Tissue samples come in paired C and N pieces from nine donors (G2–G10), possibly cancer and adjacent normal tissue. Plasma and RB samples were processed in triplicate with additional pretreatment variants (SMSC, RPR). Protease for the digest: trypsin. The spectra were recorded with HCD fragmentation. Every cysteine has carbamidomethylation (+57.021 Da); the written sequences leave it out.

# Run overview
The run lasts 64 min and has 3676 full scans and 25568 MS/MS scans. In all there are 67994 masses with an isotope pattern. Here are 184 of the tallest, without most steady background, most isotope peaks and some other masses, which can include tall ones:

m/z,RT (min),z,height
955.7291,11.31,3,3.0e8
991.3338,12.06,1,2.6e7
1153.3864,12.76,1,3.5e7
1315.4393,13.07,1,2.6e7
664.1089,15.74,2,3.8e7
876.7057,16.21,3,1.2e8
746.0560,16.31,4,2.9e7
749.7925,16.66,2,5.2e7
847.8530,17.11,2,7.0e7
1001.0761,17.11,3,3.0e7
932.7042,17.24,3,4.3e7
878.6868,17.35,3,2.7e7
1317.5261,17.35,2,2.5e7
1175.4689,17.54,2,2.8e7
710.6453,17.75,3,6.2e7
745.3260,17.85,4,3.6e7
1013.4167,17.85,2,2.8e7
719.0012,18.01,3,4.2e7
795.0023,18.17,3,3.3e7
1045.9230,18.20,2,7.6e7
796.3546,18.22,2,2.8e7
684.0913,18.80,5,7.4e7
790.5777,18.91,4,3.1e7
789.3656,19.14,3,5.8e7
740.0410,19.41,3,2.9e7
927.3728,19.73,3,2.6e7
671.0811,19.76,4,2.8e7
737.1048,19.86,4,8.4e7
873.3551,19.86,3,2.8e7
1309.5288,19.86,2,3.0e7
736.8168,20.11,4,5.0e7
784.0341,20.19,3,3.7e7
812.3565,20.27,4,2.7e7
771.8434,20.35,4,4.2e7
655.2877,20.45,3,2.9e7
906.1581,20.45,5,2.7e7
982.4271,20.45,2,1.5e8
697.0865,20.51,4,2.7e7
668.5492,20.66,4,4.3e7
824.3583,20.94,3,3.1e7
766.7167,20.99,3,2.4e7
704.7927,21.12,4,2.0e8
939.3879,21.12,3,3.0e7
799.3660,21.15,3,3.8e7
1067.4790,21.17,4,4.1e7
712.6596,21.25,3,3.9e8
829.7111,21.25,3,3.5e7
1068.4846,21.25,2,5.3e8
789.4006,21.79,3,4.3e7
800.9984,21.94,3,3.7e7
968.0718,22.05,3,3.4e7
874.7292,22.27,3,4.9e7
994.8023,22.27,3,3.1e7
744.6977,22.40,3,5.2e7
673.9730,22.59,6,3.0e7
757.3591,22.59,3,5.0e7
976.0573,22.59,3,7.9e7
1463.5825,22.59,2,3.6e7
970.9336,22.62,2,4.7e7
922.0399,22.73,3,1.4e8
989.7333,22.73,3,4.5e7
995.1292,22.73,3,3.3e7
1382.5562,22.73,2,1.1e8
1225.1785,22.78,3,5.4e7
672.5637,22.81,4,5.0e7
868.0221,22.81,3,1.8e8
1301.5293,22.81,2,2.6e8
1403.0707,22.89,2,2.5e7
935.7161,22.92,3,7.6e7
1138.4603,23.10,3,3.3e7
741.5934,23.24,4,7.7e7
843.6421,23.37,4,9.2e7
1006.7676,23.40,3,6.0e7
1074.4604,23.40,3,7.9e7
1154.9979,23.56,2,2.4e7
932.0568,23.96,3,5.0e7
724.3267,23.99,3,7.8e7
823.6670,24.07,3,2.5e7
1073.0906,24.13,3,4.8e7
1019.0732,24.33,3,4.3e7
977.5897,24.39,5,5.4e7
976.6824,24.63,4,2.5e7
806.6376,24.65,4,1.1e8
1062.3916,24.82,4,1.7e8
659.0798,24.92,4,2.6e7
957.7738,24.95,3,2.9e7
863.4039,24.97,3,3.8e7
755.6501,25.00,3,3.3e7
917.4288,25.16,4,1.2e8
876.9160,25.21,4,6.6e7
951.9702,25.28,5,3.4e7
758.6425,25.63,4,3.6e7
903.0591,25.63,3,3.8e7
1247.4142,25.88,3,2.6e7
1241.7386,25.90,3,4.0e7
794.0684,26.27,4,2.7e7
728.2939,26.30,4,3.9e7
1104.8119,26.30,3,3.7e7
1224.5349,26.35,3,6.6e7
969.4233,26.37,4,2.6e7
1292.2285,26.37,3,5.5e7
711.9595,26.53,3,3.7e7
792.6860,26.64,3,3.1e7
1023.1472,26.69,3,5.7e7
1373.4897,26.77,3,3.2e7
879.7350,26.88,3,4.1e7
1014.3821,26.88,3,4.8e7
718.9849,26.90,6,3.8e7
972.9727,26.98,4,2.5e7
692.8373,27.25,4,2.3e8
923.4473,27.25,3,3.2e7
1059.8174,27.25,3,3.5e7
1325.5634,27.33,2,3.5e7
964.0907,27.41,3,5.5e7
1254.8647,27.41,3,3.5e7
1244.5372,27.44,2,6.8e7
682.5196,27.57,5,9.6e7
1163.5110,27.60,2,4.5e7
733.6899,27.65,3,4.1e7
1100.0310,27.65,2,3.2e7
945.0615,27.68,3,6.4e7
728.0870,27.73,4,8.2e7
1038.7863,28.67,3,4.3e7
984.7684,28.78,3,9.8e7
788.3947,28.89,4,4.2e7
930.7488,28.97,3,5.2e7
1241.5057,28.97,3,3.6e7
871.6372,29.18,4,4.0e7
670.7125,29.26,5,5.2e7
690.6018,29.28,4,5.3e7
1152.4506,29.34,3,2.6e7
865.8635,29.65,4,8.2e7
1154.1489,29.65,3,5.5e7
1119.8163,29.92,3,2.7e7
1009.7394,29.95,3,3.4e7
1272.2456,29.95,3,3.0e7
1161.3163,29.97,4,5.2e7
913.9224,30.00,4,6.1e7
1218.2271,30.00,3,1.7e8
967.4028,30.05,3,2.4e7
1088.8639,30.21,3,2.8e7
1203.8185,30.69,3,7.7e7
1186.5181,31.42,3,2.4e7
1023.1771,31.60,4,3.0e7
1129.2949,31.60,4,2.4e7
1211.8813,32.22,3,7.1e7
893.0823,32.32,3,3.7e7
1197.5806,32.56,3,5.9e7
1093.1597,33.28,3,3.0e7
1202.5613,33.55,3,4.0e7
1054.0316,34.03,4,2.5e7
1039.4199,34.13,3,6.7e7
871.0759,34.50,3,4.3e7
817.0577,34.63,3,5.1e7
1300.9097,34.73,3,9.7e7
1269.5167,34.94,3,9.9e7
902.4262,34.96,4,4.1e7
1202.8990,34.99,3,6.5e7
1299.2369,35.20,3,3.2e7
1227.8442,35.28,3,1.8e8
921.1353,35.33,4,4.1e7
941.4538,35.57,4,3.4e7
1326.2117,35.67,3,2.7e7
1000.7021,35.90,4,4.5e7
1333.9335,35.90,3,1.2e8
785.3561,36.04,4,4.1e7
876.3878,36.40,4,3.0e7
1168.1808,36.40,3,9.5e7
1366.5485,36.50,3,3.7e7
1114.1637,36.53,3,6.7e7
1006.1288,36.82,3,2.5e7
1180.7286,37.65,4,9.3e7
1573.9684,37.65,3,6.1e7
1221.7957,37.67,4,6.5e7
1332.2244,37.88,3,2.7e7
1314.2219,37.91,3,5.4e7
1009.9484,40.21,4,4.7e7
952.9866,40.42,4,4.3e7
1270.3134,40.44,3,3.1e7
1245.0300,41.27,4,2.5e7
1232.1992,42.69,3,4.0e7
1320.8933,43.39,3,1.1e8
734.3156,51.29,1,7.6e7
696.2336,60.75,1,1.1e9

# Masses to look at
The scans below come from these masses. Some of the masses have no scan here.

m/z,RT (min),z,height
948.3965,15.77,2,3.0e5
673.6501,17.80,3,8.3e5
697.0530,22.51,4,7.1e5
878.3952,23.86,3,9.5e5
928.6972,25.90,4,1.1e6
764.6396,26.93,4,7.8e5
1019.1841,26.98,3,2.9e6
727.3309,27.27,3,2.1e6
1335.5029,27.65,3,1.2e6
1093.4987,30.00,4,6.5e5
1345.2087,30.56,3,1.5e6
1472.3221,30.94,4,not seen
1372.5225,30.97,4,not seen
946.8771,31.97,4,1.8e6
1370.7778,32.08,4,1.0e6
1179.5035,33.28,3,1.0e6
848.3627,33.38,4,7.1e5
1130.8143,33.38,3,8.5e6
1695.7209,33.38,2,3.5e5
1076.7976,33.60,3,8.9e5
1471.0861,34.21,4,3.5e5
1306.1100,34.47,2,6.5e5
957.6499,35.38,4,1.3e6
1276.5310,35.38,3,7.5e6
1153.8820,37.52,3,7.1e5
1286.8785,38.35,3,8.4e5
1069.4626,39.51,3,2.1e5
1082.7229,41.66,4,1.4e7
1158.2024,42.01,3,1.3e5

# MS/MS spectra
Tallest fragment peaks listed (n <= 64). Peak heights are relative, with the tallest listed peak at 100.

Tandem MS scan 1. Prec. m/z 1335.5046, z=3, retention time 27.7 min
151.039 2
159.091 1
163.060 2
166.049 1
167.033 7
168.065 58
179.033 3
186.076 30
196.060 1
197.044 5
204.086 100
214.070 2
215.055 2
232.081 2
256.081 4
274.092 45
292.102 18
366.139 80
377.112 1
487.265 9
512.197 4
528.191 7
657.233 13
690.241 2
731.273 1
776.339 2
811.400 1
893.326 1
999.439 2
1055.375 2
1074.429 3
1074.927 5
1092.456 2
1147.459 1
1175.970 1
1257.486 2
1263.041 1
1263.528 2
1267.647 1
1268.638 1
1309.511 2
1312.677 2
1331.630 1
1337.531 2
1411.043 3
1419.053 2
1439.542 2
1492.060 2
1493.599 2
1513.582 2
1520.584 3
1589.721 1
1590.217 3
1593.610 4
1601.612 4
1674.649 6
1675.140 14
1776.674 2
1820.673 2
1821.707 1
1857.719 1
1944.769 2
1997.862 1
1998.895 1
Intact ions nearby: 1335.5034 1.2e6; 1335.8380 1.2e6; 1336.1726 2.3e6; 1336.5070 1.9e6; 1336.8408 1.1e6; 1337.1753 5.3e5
Annotation: 487.265 = y4 | 776.339 = y6 +CE | 1092.456 = y9 +GCV | 1309.511 = y11 +GC | 1074.429 = y9-H2O | 893.326 = b9-NH3 | 168.065 = ox HexNAc-2H2O | 186.076 = ox HexNAc-H2O | 204.086 = ox HexNAc | 274.092 = ox NeuAc-H2O | 292.102 = ox NeuAc | 366.139 = ox HexHexNAc | 512.197 = ox HexHexNAcFuc | 528.191 = ox Hex2HexNAc | 657.233 = ox HexHexNAcNeuAc | 1147.459 = Y1+Fuc++ | 1175.970 = Y2++ | 1419.053 = Y5++ | 1944.769 = Y0 | 159.091 = imm W
Interpretation: GN(+2059.73)FSTEGCGCVCEPGWK
ID confidence: 0.90
Competing matches: none

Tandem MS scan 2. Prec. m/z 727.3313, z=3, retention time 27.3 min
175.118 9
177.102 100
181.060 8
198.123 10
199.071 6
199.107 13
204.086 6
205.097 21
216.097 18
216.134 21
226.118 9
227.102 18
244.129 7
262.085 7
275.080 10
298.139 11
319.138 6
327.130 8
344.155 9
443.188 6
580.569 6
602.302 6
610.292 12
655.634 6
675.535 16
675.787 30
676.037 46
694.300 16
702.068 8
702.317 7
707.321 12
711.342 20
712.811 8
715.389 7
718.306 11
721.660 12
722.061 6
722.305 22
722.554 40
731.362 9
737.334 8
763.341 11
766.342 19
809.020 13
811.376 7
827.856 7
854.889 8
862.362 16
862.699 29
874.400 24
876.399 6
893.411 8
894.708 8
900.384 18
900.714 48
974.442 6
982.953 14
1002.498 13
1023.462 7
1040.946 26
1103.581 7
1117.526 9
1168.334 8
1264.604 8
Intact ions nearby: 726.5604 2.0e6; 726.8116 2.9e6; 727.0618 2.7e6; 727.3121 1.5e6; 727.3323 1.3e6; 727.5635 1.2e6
Annotation: 602.302 = y5 | 715.389 = y6 +L | 1103.581 = y10 | 731.362 = y13++ +PTC | 811.376 = y14++ +C | 854.889 = y15++ +S | 982.953 = y17++ +QQ | 655.634 = y17+++ | 216.097 = b2 +SQ | 344.155 = b3 +Q | 974.442 = y17-NH3++ | 199.071 = b2-NH3 | 327.130 = b3-NH3 | 721.660 = precursor-NH3+++
Interpretation: SQQQSCPTCSTSLLNGHFK
ID confidence: 0.90
Competing matches: none

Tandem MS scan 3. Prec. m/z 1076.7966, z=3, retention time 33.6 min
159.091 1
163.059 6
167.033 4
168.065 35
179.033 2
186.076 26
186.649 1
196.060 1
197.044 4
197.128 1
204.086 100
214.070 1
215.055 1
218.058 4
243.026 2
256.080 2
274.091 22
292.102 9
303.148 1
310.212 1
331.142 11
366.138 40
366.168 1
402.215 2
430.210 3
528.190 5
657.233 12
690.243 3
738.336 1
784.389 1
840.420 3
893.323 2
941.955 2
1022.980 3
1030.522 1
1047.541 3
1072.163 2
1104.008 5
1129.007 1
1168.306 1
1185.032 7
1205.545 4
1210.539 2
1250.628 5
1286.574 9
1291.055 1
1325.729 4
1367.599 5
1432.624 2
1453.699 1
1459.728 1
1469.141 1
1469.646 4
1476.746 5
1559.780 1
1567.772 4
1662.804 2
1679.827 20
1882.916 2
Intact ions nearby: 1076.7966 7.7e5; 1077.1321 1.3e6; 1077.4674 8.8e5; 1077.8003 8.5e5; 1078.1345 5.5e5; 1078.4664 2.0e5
Annotation: 738.336 = y6 | 1047.541 = y9 +PVL | 218.058 = b2 +CG | 331.142 = b3 +L | 430.210 = b4 +V | 1030.522 = y9-NH3 | 303.148 = a3 | 402.215 = a4 | 168.065 = ox HexNAc-2H2O | 186.076 = ox HexNAc-H2O | 204.086 = ox HexNAc | 274.091 = ox NeuAc-H2O | 292.102 = ox NeuAc | 366.138 = ox HexHexNAc | 528.190 = ox Hex2HexNAc | 657.233 = ox HexHexNAcNeuAc | 840.420 = Y1++ | 941.955 = Y2++ | 1022.980 = Y3++ | 1104.008 = Y4++ | 1185.032 = Y5++ | 1476.746 = Y0 | 1679.827 = Y1 | 1882.916 = Y2 | 197.128 = internal-VP | 310.212 = internal-LVP
Interpretation: CGLVPVLAENYN(+1751.62)K
ID confidence: 0.90
Competing matches: none

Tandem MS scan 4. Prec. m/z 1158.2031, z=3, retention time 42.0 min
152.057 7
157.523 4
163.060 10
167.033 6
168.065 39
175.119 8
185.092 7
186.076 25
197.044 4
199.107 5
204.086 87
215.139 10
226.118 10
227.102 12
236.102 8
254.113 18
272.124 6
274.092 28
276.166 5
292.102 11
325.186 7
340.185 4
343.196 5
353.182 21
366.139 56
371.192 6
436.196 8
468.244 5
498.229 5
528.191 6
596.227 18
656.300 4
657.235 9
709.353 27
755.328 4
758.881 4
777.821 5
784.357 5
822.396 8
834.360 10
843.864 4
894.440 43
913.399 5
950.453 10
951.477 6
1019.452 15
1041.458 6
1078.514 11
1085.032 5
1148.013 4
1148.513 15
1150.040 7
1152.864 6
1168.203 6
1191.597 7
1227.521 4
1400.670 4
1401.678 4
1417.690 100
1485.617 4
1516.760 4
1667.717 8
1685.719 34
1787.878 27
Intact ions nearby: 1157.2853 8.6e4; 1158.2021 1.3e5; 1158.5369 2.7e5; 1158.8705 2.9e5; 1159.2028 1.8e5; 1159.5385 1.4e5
Annotation: 175.119 = y1 +R | 276.166 = y2 +T | 436.196 = y3 +C | 596.227 = y4 +C | 822.396 = y6 +LL | 950.453 = y7 +Q | 1078.514 = y8 +Q | 1191.597 = y9 +L | 1417.690 = y11 +PE | 709.353 = y11++ | 1516.760 = y12 +V | 758.881 = y12++ | 1787.878 = y15 +PSS | 894.440 = y15++ | 656.300 = b7 | 784.357 = b8 +Q | 913.399 = b9 +E | 1041.458 = b10 +Q | 1227.521 = b12 +GE | 1485.617 = b14 +EE | 1685.719 = b16 +SL | 1400.670 = y11-NH3 | 1667.717 = b16-H2O | 185.092 = internal-PS | 199.107 = internal-PE-CO | 226.118 = internal-PQ | 227.102 = internal-PE | 254.113 = internal-PSS-H2O | 272.124 = internal-PSS | 340.185 = internal-PEL | 353.182 = internal-ELQ-H2O | 371.192 = internal-ELQ | 468.244 = internal-PELQ | 498.229 = internal-PQGSQ | 1401.678 = y11-NH3 isotope
Interpretation: SAPQGSQQEQGEEESLPSSVPELQQLLCCTR
ID confidence: 0.99
Competing matches: none

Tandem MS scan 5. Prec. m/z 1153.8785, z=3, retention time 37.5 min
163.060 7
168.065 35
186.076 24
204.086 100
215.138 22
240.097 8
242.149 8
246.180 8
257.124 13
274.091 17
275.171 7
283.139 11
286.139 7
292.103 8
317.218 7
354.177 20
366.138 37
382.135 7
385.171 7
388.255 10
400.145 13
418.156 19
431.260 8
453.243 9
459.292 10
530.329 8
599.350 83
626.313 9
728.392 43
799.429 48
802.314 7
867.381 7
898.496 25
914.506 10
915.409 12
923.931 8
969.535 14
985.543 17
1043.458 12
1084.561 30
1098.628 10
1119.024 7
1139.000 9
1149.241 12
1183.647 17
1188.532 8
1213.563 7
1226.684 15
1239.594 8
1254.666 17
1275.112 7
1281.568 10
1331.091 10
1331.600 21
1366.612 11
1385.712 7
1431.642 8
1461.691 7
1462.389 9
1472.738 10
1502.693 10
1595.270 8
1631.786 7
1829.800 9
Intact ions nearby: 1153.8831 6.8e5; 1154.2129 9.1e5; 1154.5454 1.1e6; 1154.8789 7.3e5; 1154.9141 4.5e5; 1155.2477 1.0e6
Annotation: 246.180 = y2 +VK | 317.218 = y3 +A | 431.260 = y4 +N | 599.350 = y6 +PA | 728.392 = y7 +E | 799.429 = y8 +A | 898.496 = y9 +V | 969.535 = y10 +A | 1084.561 = y11 +D | 1254.666 = y13 +AV | 1385.712 = y14 +M | 1472.738 = y15 +S | 418.156 = b5 | 802.314 = b9 | 915.409 = b10 +L | 1043.458 = b11 +Q | 1829.800 = b19 | 400.145 = b5-H2O | 242.149 = internal-AVA | 257.124 = internal-QAG | 283.139 = internal-PAN | 286.139 = internal-AVD | 354.177 = internal-PANA | 385.171 = internal-EPGT | 453.243 = internal-PANAV | 626.313 = internal-PGTELQ
Interpretation: GGSSEPGTELQTTEQQAGASASMAVDAVAEPANAVK
ID confidence: 0.99
Competing matches: none

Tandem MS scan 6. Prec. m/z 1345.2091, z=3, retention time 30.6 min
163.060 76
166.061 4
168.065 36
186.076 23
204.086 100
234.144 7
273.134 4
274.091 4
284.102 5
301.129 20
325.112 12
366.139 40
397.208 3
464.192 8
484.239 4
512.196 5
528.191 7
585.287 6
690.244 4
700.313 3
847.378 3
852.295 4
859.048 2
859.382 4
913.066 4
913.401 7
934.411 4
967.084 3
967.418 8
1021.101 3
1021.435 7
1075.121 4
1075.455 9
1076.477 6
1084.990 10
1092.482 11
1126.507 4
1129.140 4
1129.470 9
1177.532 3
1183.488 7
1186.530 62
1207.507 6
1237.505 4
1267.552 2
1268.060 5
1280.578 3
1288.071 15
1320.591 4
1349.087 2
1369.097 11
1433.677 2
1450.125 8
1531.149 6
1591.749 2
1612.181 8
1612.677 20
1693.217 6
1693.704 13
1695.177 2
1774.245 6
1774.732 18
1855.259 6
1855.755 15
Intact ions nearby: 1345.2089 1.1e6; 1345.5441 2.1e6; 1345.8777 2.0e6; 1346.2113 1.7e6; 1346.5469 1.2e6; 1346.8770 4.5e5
Annotation: 234.144 = y2 +SK | 397.208 = y3 +Y | 484.239 = y4 +S | 585.287 = y5 +T | 700.313 = y6 +D | 847.378 = y7 +F | 934.411 = y8 +S | 1092.482 = y10 +GT | 1207.507 = y11 +D | 1320.591 = y12 +L | 1433.677 = y13 +L | 1591.749 = y15 +GT | 301.129 = b2 +YH | 464.192 = b3 +Y | 1075.455 = y10-NH3 | 273.134 = a2 | 168.065 = ox HexNAc-2H2O | 186.076 = ox HexNAc-H2O | 204.086 = ox HexNAc | 366.139 = ox HexHexNAc | 528.191 = ox Hex2HexNAc | 859.048 = Y2+++ | 913.066 = Y3+++ | 967.084 = Y4+++ | 1021.101 = Y5+++ | 1084.990 = Y0++ | 1186.530 = Y1++ | 1288.071 = Y2++ | 1369.097 = Y3++ | 1450.125 = Y4++ | 1531.149 = Y5++ | 859.382 = Y2+++ isotope | 913.401 = Y3+++ isotope | 967.418 = Y4+++ isotope | 1021.435 = Y5+++ isotope
Interpretation: YHYNGTLLDGTSFDTSYSK, glycosylated (about 1865 Da of glycan, composition uncertain)
ID confidence: 0.90
Competing matches: none

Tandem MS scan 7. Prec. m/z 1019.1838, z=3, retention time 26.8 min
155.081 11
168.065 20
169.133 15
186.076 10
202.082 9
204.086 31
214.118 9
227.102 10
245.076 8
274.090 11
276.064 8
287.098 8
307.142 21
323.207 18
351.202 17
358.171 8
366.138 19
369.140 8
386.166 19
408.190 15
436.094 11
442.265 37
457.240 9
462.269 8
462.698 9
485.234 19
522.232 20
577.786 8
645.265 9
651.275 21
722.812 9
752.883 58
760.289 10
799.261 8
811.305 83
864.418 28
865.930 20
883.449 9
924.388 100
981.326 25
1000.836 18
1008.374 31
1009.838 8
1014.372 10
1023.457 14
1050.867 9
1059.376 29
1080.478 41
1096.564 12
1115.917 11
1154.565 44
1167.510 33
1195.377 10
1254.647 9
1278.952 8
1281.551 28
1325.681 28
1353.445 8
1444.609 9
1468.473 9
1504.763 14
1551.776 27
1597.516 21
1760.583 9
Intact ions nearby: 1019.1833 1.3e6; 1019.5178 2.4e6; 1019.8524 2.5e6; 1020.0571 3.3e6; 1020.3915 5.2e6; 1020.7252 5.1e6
Annotation: 442.265 = y4 | 883.449 = y8 | 1154.565 = y11 +PSS | 577.786 = y11++ | 1504.763 = y15 | 752.883 = y15++ | 865.930 = y17++ +PE | 1096.564 = y22++ | 864.418 = b9 | 1254.647 = b13 | 1325.681 = b14 +A | 1551.776 = b16 +PE | 202.082 = internal-GGS | 351.202 = internal-PGPV | 462.269 = internal-PPPVA
Interpretation: KYGGSVGSQPPPVAPEPGPVPSSPSQEPPTK
ID confidence: 0.60
Competing matches: none

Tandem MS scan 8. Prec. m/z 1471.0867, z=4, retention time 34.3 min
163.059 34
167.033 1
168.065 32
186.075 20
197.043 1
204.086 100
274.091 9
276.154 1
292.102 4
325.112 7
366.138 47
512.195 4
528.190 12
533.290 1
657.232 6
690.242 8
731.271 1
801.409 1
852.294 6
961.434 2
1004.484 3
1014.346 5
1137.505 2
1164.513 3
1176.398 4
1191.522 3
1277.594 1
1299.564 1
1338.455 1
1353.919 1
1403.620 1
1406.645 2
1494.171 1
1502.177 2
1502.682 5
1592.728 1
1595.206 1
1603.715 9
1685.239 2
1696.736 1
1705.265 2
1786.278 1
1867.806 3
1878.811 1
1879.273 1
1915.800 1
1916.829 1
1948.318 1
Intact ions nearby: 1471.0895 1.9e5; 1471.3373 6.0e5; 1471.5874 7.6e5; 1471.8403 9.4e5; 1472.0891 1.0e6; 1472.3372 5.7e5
Annotation: no assignments
Interpretation: no confident match

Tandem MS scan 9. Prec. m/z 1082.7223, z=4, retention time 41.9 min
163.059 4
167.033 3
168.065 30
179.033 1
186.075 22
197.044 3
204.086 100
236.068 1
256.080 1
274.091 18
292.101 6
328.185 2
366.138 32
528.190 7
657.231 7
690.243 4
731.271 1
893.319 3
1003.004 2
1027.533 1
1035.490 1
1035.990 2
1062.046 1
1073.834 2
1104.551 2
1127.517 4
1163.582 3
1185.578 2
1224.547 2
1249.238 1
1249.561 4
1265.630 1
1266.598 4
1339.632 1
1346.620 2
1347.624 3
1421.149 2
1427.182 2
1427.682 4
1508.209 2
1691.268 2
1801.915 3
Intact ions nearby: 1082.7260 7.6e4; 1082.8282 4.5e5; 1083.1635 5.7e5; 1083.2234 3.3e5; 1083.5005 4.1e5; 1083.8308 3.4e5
Annotation: no assignments
Interpretation: no confident match

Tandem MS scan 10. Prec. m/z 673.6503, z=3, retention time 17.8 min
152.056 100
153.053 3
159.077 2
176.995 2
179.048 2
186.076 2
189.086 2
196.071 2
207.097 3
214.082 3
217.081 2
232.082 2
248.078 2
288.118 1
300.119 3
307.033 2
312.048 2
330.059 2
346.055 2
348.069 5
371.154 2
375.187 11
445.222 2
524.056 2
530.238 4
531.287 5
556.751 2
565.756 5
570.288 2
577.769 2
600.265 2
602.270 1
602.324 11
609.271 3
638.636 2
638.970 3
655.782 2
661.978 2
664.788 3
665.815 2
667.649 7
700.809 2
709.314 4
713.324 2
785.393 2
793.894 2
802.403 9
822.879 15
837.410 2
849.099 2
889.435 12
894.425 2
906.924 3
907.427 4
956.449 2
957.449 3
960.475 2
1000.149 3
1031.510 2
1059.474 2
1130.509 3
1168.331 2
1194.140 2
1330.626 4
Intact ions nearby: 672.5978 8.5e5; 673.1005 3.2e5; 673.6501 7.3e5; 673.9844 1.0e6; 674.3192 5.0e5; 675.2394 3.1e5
Annotation: 207.097 = y2 +TS | 375.187 = y4 +PA | 531.287 = y5 +R | 602.324 = y6 +A | 802.403 = y8 +EA | 889.435 = y9 +S | 445.222 = y9++ | 960.475 = y10 +A | 1031.510 = y11 +A | 1330.626 = y14 +PSD | 665.815 = y14++ | 793.894 = y17++ +GAK | 837.410 = y18++ +S | 894.425 = y20++ +GG | 1059.474 = b13 | 530.238 = b13++ | 1130.509 = b14 +A | 565.756 = b14++ | 609.271 = b15++ +S | 709.314 = b17++ +EA | 822.879 = b19++ +AR | 906.924 = b21++ +PA | 957.449 = b22++ +T | 189.086 = y2-H2O | 214.082 = b3-H2O | 556.751 = b14-H2O++ | 600.265 = b15-H2O++ | 664.788 = b16-H2O++ | 667.649 = precursor-H2O+++ | 159.077 = internal-AS | 217.081 = internal-SE | 288.118 = internal-ASE | 300.119 = internal-PSD | 371.154 = internal-PSDA | 907.427 = b21++ isotope
Interpretation: GSSGGSGAKPSDAASEAARPATS
ID confidence: 0.99
Competing matches: none

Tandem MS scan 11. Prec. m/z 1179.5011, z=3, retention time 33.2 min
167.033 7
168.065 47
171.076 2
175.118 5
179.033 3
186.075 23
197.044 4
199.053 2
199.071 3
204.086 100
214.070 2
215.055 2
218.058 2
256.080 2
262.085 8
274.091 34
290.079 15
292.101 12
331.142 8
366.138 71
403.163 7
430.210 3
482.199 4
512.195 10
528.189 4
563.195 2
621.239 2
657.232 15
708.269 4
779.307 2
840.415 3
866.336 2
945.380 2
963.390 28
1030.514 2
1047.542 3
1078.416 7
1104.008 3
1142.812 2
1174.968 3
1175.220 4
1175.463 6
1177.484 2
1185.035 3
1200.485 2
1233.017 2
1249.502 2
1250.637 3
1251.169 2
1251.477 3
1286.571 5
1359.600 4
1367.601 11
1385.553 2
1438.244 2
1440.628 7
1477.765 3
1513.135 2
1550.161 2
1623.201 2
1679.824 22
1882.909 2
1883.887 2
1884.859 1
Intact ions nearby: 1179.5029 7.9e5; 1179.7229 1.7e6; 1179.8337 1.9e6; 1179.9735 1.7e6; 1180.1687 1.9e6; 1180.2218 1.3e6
Annotation: 1047.542 = y9 | 218.058 = b2 +CG | 331.142 = b3 +L | 430.210 = b4 +V | 1030.514 = y9-NH3 | 168.065 = ox HexNAc-2H2O | 186.075 = ox HexNAc-H2O | 204.086 = ox HexNAc | 274.091 = ox NeuAc-H2O | 292.101 = ox NeuAc | 366.138 = ox HexHexNAc | 512.195 = ox HexHexNAcFuc | 528.189 = ox Hex2HexNAc | 657.232 = ox HexHexNAcNeuAc | 840.415 = Y1++ | 1104.008 = Y4++ | 1185.035 = Y5++ | 1679.824 = Y1 | 1882.909 = Y2
Interpretation: CGLVPVLAENYN(+2059.73)K
ID confidence: 0.90
Competing matches: none

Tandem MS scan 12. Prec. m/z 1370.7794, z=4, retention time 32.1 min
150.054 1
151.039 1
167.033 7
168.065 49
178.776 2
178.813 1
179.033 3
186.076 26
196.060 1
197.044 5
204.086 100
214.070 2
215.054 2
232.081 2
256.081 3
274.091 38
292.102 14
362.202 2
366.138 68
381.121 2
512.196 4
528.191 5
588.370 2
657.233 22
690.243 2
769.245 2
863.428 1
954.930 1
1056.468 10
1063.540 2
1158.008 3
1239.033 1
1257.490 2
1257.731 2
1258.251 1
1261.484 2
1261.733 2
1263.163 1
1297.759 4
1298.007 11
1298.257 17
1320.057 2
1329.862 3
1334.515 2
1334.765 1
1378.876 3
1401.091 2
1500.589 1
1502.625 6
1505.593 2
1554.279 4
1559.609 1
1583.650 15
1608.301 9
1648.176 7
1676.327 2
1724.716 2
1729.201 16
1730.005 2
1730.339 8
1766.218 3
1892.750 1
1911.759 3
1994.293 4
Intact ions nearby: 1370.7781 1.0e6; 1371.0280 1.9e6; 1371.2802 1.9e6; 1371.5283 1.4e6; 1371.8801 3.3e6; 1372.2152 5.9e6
Annotation: 362.202 = y3 +QSK | 588.370 = y5 +LI | 863.428 = y7 +CD | 1063.540 = y9 +TV | 381.121 = b3 +YGC | 769.245 = b6 +CPM | 168.065 = ox HexNAc-2H2O | 186.076 = ox HexNAc-H2O | 204.086 = ox HexNAc | 274.091 = ox NeuAc-H2O | 292.102 = ox NeuAc | 366.138 = ox HexHexNAc | 512.196 = ox HexHexNAcFuc | 528.191 = ox Hex2HexNAc | 657.233 = ox HexHexNAcNeuAc | 1329.862 = Y1+++ | 1505.593 = Y4+++ | 1559.609 = Y5+++ | 1892.750 = Y0++ | 1994.293 = Y1++
Interpretation: YGCCPMPN(+1694.60)ATCCSDHLHCCPQDTVCDLIQSK picked at isotope +1
ID confidence: 0.90
Competing matches: none

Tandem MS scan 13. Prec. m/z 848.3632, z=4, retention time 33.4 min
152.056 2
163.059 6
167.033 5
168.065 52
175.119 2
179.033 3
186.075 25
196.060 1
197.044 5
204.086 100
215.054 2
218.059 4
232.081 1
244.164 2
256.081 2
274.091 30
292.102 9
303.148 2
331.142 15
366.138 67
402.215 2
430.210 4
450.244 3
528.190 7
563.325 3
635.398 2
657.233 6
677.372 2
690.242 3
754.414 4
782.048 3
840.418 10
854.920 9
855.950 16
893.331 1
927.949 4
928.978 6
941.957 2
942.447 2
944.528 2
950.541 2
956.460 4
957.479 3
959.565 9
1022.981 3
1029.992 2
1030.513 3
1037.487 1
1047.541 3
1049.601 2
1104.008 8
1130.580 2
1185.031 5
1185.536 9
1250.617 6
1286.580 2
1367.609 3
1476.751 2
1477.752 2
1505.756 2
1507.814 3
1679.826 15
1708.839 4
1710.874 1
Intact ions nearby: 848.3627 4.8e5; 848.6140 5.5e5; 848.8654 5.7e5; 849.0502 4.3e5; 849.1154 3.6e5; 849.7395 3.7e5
Annotation: 1047.541 = y9 | 218.059 = b2 +CG | 331.142 = b3 +L | 430.210 = b4 +V | 1030.513 = y9-NH3 | 303.148 = a3 | 402.215 = a4 | 168.065 = ox HexNAc-2H2O | 186.075 = ox HexNAc-H2O | 204.086 = ox HexNAc | 274.091 = ox NeuAc-H2O | 292.102 = ox NeuAc | 366.138 = ox HexHexNAc | 528.190 = ox Hex2HexNAc | 657.233 = ox HexHexNAcNeuAc | 840.418 = Y1++ | 941.957 = Y2++ | 1022.981 = Y3++ | 1104.008 = Y4++ | 1185.031 = Y5++ | 1476.751 = Y0 | 1679.826 = Y1 | 1185.536 = Y5++ isotope | 1477.752 = Y0 isotope
Interpretation: CGLVPVLAENYN(+1913.68)K
ID confidence: 0.90
Competing matches: none

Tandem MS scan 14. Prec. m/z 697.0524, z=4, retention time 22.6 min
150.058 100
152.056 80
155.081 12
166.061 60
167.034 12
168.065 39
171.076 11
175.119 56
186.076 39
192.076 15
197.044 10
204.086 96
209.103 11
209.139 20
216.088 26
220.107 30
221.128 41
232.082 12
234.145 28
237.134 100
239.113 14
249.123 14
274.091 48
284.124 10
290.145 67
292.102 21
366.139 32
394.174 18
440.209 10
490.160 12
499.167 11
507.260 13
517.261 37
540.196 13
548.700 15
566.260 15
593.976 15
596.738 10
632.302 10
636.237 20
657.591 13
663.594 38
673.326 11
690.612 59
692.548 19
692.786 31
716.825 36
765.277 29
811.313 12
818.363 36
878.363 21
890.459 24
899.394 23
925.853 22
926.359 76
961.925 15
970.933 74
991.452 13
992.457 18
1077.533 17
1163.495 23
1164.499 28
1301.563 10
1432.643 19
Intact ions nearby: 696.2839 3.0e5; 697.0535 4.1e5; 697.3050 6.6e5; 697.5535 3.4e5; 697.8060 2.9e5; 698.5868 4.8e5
Annotation: 234.145 = y2 +SK | 517.261 = y5 +PGE | 249.123 = b2 +TF | 440.209 = b8++ | 220.107 = b4-H2O++ | 221.128 = a2 | 692.548 = precursor-H2O++++ | 692.786 = precursor-NH3++++
Interpretation: TFAHEVGHNFGSPHDSGTECTPGESK
ID confidence: 0.60
Competing matches: none

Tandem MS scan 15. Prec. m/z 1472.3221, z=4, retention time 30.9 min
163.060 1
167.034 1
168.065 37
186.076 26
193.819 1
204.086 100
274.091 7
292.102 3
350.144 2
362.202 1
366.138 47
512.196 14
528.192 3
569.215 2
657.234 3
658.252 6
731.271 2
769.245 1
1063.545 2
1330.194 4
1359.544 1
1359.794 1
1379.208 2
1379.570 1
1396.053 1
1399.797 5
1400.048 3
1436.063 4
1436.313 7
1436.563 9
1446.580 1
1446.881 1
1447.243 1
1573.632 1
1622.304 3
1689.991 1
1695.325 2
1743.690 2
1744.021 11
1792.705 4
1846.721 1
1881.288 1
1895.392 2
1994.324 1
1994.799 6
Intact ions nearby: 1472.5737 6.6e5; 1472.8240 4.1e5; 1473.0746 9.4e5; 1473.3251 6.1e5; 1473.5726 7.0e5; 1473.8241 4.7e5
Annotation: no assignments
Interpretation: unassigned

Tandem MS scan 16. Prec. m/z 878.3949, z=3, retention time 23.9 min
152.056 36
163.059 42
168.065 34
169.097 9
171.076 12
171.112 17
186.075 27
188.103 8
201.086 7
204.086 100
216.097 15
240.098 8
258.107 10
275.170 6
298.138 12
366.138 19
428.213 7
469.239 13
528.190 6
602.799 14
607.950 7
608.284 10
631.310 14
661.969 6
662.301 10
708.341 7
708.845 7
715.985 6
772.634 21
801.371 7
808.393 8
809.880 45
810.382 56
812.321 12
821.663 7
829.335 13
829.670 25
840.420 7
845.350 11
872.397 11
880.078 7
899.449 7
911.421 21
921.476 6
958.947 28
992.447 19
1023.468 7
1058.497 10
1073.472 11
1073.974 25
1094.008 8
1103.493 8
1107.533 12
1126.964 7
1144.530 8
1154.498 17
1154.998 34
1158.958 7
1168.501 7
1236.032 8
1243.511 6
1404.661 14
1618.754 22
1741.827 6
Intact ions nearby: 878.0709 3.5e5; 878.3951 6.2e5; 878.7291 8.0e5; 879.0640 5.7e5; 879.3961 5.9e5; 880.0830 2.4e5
Annotation: 1107.533 = y9 | 1404.661 = y12 +PEA | 810.382 = y14++ +SQ | 958.947 = y17++ +PAE | 1023.468 = y18++ +E | 1103.493 = y19++ +C | 171.112 = b2 +VA | 428.213 = b4 +EQ | 992.447 = b18++ | 801.371 = y14-H2O++ | 872.397 = precursor-H2O+++ | 298.138 = internal-EPA
Interpretation: VAEQCEPAESQPEALSEKEDVCK
ID confidence: 0.90
Competing matches: none

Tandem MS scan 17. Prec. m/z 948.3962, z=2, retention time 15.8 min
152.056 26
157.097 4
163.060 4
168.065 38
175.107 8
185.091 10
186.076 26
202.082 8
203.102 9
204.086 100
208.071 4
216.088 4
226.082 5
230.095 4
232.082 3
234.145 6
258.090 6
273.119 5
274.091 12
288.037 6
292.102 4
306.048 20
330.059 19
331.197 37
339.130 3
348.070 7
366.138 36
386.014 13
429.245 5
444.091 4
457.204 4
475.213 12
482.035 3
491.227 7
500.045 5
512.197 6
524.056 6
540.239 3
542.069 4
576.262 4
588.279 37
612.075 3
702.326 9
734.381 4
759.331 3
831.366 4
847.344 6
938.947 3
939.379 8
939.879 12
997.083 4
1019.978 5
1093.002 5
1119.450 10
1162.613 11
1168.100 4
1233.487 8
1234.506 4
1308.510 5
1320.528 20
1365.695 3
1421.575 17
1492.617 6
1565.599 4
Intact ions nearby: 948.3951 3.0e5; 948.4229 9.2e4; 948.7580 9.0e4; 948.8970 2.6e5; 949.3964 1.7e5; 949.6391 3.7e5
Annotation: 234.145 = y2 +SK | 331.197 = y3 +P | 491.227 = y4 +C | 588.279 = y5 +P | 702.326 = y6 +N | 831.366 = y7 +E | 1119.450 = y9 +CQ | 1233.487 = y10 +N | 1320.528 = y11 +S | 1421.575 = y12 +T | 1492.617 = y13 +A | 847.344 = y15++ +SN | 203.102 = b2 +TT | 475.213 = b5 +SNA | 576.262 = b6 +T | 1308.510 = b12 | 1565.599 = b14 +PC | 185.091 = b2-H2O | 457.204 = b5-H2O | 759.331 = b8-H2O | 175.107 = a2 | 939.879 = precursor-NH3++ | 273.119 = internal-SNA
Interpretation: TTSNATSNCQENPCPSK
ID confidence: 0.99
Competing matches: none

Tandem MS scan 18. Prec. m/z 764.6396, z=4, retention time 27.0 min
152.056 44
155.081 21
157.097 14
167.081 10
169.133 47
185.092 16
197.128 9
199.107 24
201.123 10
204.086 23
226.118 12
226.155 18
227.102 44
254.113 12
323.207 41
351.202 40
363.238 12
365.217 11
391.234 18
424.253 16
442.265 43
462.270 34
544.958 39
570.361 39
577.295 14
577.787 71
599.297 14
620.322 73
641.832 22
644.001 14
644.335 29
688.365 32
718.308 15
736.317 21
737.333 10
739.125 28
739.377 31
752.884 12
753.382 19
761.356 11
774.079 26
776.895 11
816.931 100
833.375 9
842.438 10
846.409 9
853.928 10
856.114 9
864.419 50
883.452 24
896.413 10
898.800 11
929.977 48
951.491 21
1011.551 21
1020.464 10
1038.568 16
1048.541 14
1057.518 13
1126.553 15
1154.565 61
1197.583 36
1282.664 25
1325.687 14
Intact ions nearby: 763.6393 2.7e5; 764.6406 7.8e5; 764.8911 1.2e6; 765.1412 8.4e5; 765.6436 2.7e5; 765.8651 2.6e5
Annotation: no assignments
Interpretation: no reliable match

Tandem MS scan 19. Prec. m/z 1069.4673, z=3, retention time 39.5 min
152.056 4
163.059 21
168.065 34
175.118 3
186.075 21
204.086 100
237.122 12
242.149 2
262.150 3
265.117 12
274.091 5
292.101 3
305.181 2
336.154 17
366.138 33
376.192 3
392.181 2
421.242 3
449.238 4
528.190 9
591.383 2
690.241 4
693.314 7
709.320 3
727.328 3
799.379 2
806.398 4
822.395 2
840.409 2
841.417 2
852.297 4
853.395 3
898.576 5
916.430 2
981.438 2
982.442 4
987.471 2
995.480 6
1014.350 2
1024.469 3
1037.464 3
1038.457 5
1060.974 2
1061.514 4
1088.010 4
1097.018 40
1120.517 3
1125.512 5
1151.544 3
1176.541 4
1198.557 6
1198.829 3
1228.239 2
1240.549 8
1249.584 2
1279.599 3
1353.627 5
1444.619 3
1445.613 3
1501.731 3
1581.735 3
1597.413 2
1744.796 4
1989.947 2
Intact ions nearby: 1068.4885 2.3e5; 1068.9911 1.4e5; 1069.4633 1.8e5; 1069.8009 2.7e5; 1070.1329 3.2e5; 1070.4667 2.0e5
Annotation: 175.118 = y1 +R | 262.150 = y2 +S | 376.192 = y3 +N | 1037.464 = y9 | 265.117 = b2 +TY | 336.154 = b3 +A | 449.238 = b4 +I | 727.328 = b6 +YD | 840.409 = b7 +L | 709.320 = b6-H2O | 822.395 = b7-H2O | 237.122 = a2 | 421.242 = a4 | 168.065 = ox HexNAc-2H2O | 186.075 = ox HexNAc-H2O | 204.086 = ox HexNAc | 366.138 = ox HexHexNAc | 528.190 = ox Hex2HexNAc | 799.379 = Y2+++ | 853.395 = Y3+++ | 995.480 = Y0++ | 1097.018 = Y1++ | 1198.557 = Y2++ | 1989.947 = Y0 | 392.181 = internal-IYD | 841.417 = b7 isotope
Interpretation: TYAIYDLLDTAM(+15.99)INNSR with an N-glycan of about 1216 Da, composition not settled
ID confidence: 0.90
Competing matches: none

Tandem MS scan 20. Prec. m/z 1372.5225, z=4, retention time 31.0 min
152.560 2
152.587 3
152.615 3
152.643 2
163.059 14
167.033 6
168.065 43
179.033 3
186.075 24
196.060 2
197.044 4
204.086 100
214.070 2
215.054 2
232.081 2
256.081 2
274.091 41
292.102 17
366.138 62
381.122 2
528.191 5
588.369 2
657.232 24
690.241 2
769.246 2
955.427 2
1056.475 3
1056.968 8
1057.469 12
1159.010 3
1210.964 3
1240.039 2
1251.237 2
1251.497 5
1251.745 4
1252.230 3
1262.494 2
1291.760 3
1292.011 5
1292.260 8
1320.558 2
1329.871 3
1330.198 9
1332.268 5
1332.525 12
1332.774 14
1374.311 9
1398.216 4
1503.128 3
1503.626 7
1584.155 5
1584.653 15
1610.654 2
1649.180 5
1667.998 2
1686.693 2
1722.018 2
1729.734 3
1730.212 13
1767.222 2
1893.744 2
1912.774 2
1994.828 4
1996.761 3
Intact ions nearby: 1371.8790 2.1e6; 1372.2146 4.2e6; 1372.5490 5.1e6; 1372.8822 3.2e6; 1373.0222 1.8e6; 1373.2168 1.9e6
Annotation: no assignments
Interpretation: no peptide assigned

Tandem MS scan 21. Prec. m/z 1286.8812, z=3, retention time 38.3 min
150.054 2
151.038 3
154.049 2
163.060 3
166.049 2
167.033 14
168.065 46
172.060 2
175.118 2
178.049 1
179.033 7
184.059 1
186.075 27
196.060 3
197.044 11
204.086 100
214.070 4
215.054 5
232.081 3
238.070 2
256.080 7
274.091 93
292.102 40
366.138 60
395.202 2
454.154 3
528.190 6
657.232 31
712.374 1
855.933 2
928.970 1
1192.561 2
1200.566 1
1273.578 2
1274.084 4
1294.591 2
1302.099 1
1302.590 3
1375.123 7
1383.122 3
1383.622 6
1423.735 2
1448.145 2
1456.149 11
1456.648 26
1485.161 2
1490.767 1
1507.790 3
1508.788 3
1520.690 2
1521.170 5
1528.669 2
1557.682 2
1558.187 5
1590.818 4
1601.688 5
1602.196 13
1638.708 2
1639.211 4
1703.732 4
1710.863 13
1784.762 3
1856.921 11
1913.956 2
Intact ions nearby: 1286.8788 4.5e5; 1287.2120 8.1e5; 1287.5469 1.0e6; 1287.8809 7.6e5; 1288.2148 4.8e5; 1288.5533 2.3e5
Annotation: no assignments
Interpretation: no confident match

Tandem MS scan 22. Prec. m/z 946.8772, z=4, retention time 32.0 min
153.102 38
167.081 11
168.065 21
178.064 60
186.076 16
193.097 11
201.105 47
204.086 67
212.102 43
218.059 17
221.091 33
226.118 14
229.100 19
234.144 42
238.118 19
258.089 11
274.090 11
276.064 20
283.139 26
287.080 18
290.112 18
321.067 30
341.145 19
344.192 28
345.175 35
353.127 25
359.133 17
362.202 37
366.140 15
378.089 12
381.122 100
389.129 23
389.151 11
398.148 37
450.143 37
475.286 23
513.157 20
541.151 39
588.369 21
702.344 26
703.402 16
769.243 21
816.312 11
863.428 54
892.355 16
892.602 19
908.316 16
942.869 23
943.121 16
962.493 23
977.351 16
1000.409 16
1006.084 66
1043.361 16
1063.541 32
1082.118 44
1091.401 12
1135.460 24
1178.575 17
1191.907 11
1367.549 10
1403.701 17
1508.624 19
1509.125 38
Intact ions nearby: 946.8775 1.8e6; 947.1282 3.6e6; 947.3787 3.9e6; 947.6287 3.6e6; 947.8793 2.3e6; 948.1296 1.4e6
Annotation: 234.144 = y2 +SK | 362.202 = y3 +Q | 475.286 = y4 +I | 588.369 = y5 +L | 703.402 = y6 +D | 863.428 = y7 +C | 962.493 = y8 +V | 1063.541 = y9 +T | 1178.575 = y10 +D | 702.344 = y12++ +PQ | 1367.549 = y22++ | 1508.624 = y25++ +PNA | 1006.084 = y25+++ | 1082.118 = y27+++ +PM | 1135.460 = y28+++ +C | 221.091 = b2 +YG | 381.122 = b3 +C | 541.151 = b4 +C | 769.243 = b6 +PM | 344.192 = y3-H2O | 345.175 = y3-NH3 | 193.097 = a2 | 353.127 = a3 | 513.157 = a4 | 201.105 = internal-PM-CO | 212.102 = internal-PN | 218.059 = internal-GC | 226.118 = internal-PQ | 229.100 = internal-PM | 258.089 = internal-CP | 276.064 = internal-CD | 283.139 = internal-PNA | 321.067 = internal-CC | 341.145 = internal-PQD | 378.089 = internal-GCC | 389.129 = internal-CPM | 1509.125 = y25++ isotope
Interpretation: YGCCPMPNATCCSDHLHCCPQDTVCDLIQSK
ID confidence: 0.99
Competing matches: none

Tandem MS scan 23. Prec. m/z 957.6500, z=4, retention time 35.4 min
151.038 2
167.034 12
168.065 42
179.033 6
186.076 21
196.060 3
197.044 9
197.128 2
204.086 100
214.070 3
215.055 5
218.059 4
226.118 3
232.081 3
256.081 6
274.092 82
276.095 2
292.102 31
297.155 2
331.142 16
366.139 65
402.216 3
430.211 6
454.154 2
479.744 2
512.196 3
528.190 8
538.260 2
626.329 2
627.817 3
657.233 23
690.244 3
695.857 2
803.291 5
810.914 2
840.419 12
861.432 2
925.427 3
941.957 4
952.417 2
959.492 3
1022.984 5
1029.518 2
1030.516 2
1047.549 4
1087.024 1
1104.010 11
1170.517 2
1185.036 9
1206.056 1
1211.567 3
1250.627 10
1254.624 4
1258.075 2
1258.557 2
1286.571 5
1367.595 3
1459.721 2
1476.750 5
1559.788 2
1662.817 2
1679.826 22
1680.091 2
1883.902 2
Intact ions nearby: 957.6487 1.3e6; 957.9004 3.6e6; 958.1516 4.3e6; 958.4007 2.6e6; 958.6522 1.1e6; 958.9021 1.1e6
Annotation: 538.260 = y4 | 1047.549 = y9 | 218.059 = b2 +CG | 331.142 = b3 +L | 430.211 = b4 +V | 626.329 = b6 +PV | 1030.516 = y9-NH3 | 402.216 = a4 | 168.065 = ox HexNAc-2H2O | 186.076 = ox HexNAc-H2O | 204.086 = ox HexNAc | 274.092 = ox NeuAc-H2O | 292.102 = ox NeuAc | 366.139 = ox HexHexNAc | 512.196 = ox HexHexNAcFuc | 528.190 = ox Hex2HexNAc | 657.233 = ox HexHexNAcNeuAc | 840.419 = Y1++ | 941.957 = Y2++ | 1022.984 = Y3++ | 1104.010 = Y4++ | 1185.036 = Y5++ | 1476.750 = Y0 | 1679.826 = Y1 | 197.128 = internal-VP
Interpretation: CGLVPVLAENYN(+2350.83)K
ID confidence: 0.90
Competing matches: none

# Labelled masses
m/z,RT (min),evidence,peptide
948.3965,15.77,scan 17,TTSNATSNCQENPCPSK
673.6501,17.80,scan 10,GSSGGSGAKPSDAASEAARPATS
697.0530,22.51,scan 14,TFAHEVGHNFGSPHDSGTECTPGESK (uncertain)
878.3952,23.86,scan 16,VAEQCEPAESQPEALSEKEDVCK
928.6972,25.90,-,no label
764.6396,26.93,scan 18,no label
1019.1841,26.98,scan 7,KYGGSVGSQPPPVAPEPGPVPSSPSQEPPTK (uncertain)
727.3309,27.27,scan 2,SQQQSCPTCSTSLLNGHFK
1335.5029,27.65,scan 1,GN(+2059.73)FSTEGCGCVCEPGWK
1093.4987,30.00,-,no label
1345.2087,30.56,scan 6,YHYNGTLLDGTSFDTSYSK plus an N-glycan near 1865 Da; its composition is open
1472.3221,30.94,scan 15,no label
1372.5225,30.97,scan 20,no label
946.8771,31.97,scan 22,YGCCPMPNATCCSDHLHCCPQDTVCDLIQSK
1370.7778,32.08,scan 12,YGCCPMPN(+1694.60)ATCCSDHLHCCPQDTVCDLIQSK picked at isotope +1
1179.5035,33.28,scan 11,CGLVPVLAENYN(+2059.73)K
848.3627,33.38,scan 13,CGLVPVLAENYN(+1913.68)K
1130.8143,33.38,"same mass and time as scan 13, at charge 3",CGLVPVLAENYN(+1913.68)K
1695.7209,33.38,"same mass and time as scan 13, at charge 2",CGLVPVLAENYN(+1913.68)K
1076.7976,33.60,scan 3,CGLVPVLAENYN(+1751.62)K
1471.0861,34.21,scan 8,no label
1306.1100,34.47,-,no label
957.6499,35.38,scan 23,CGLVPVLAENYN(+2350.83)K
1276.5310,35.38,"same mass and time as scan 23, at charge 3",CGLVPVLAENYN(+2350.83)K
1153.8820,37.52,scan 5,GGSSEPGTELQTTEQQAGASASMAVDAVAEPANAVK
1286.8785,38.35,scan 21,no label
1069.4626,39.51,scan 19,"TYAIYDLLDTAM(+15.99)INNSR, glycosylated (about 1216 Da of glycan, composition uncertain)"
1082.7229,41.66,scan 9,no label
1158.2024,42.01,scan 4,SAPQGSQQEQGEEESLPSSVPELQQLLCCTR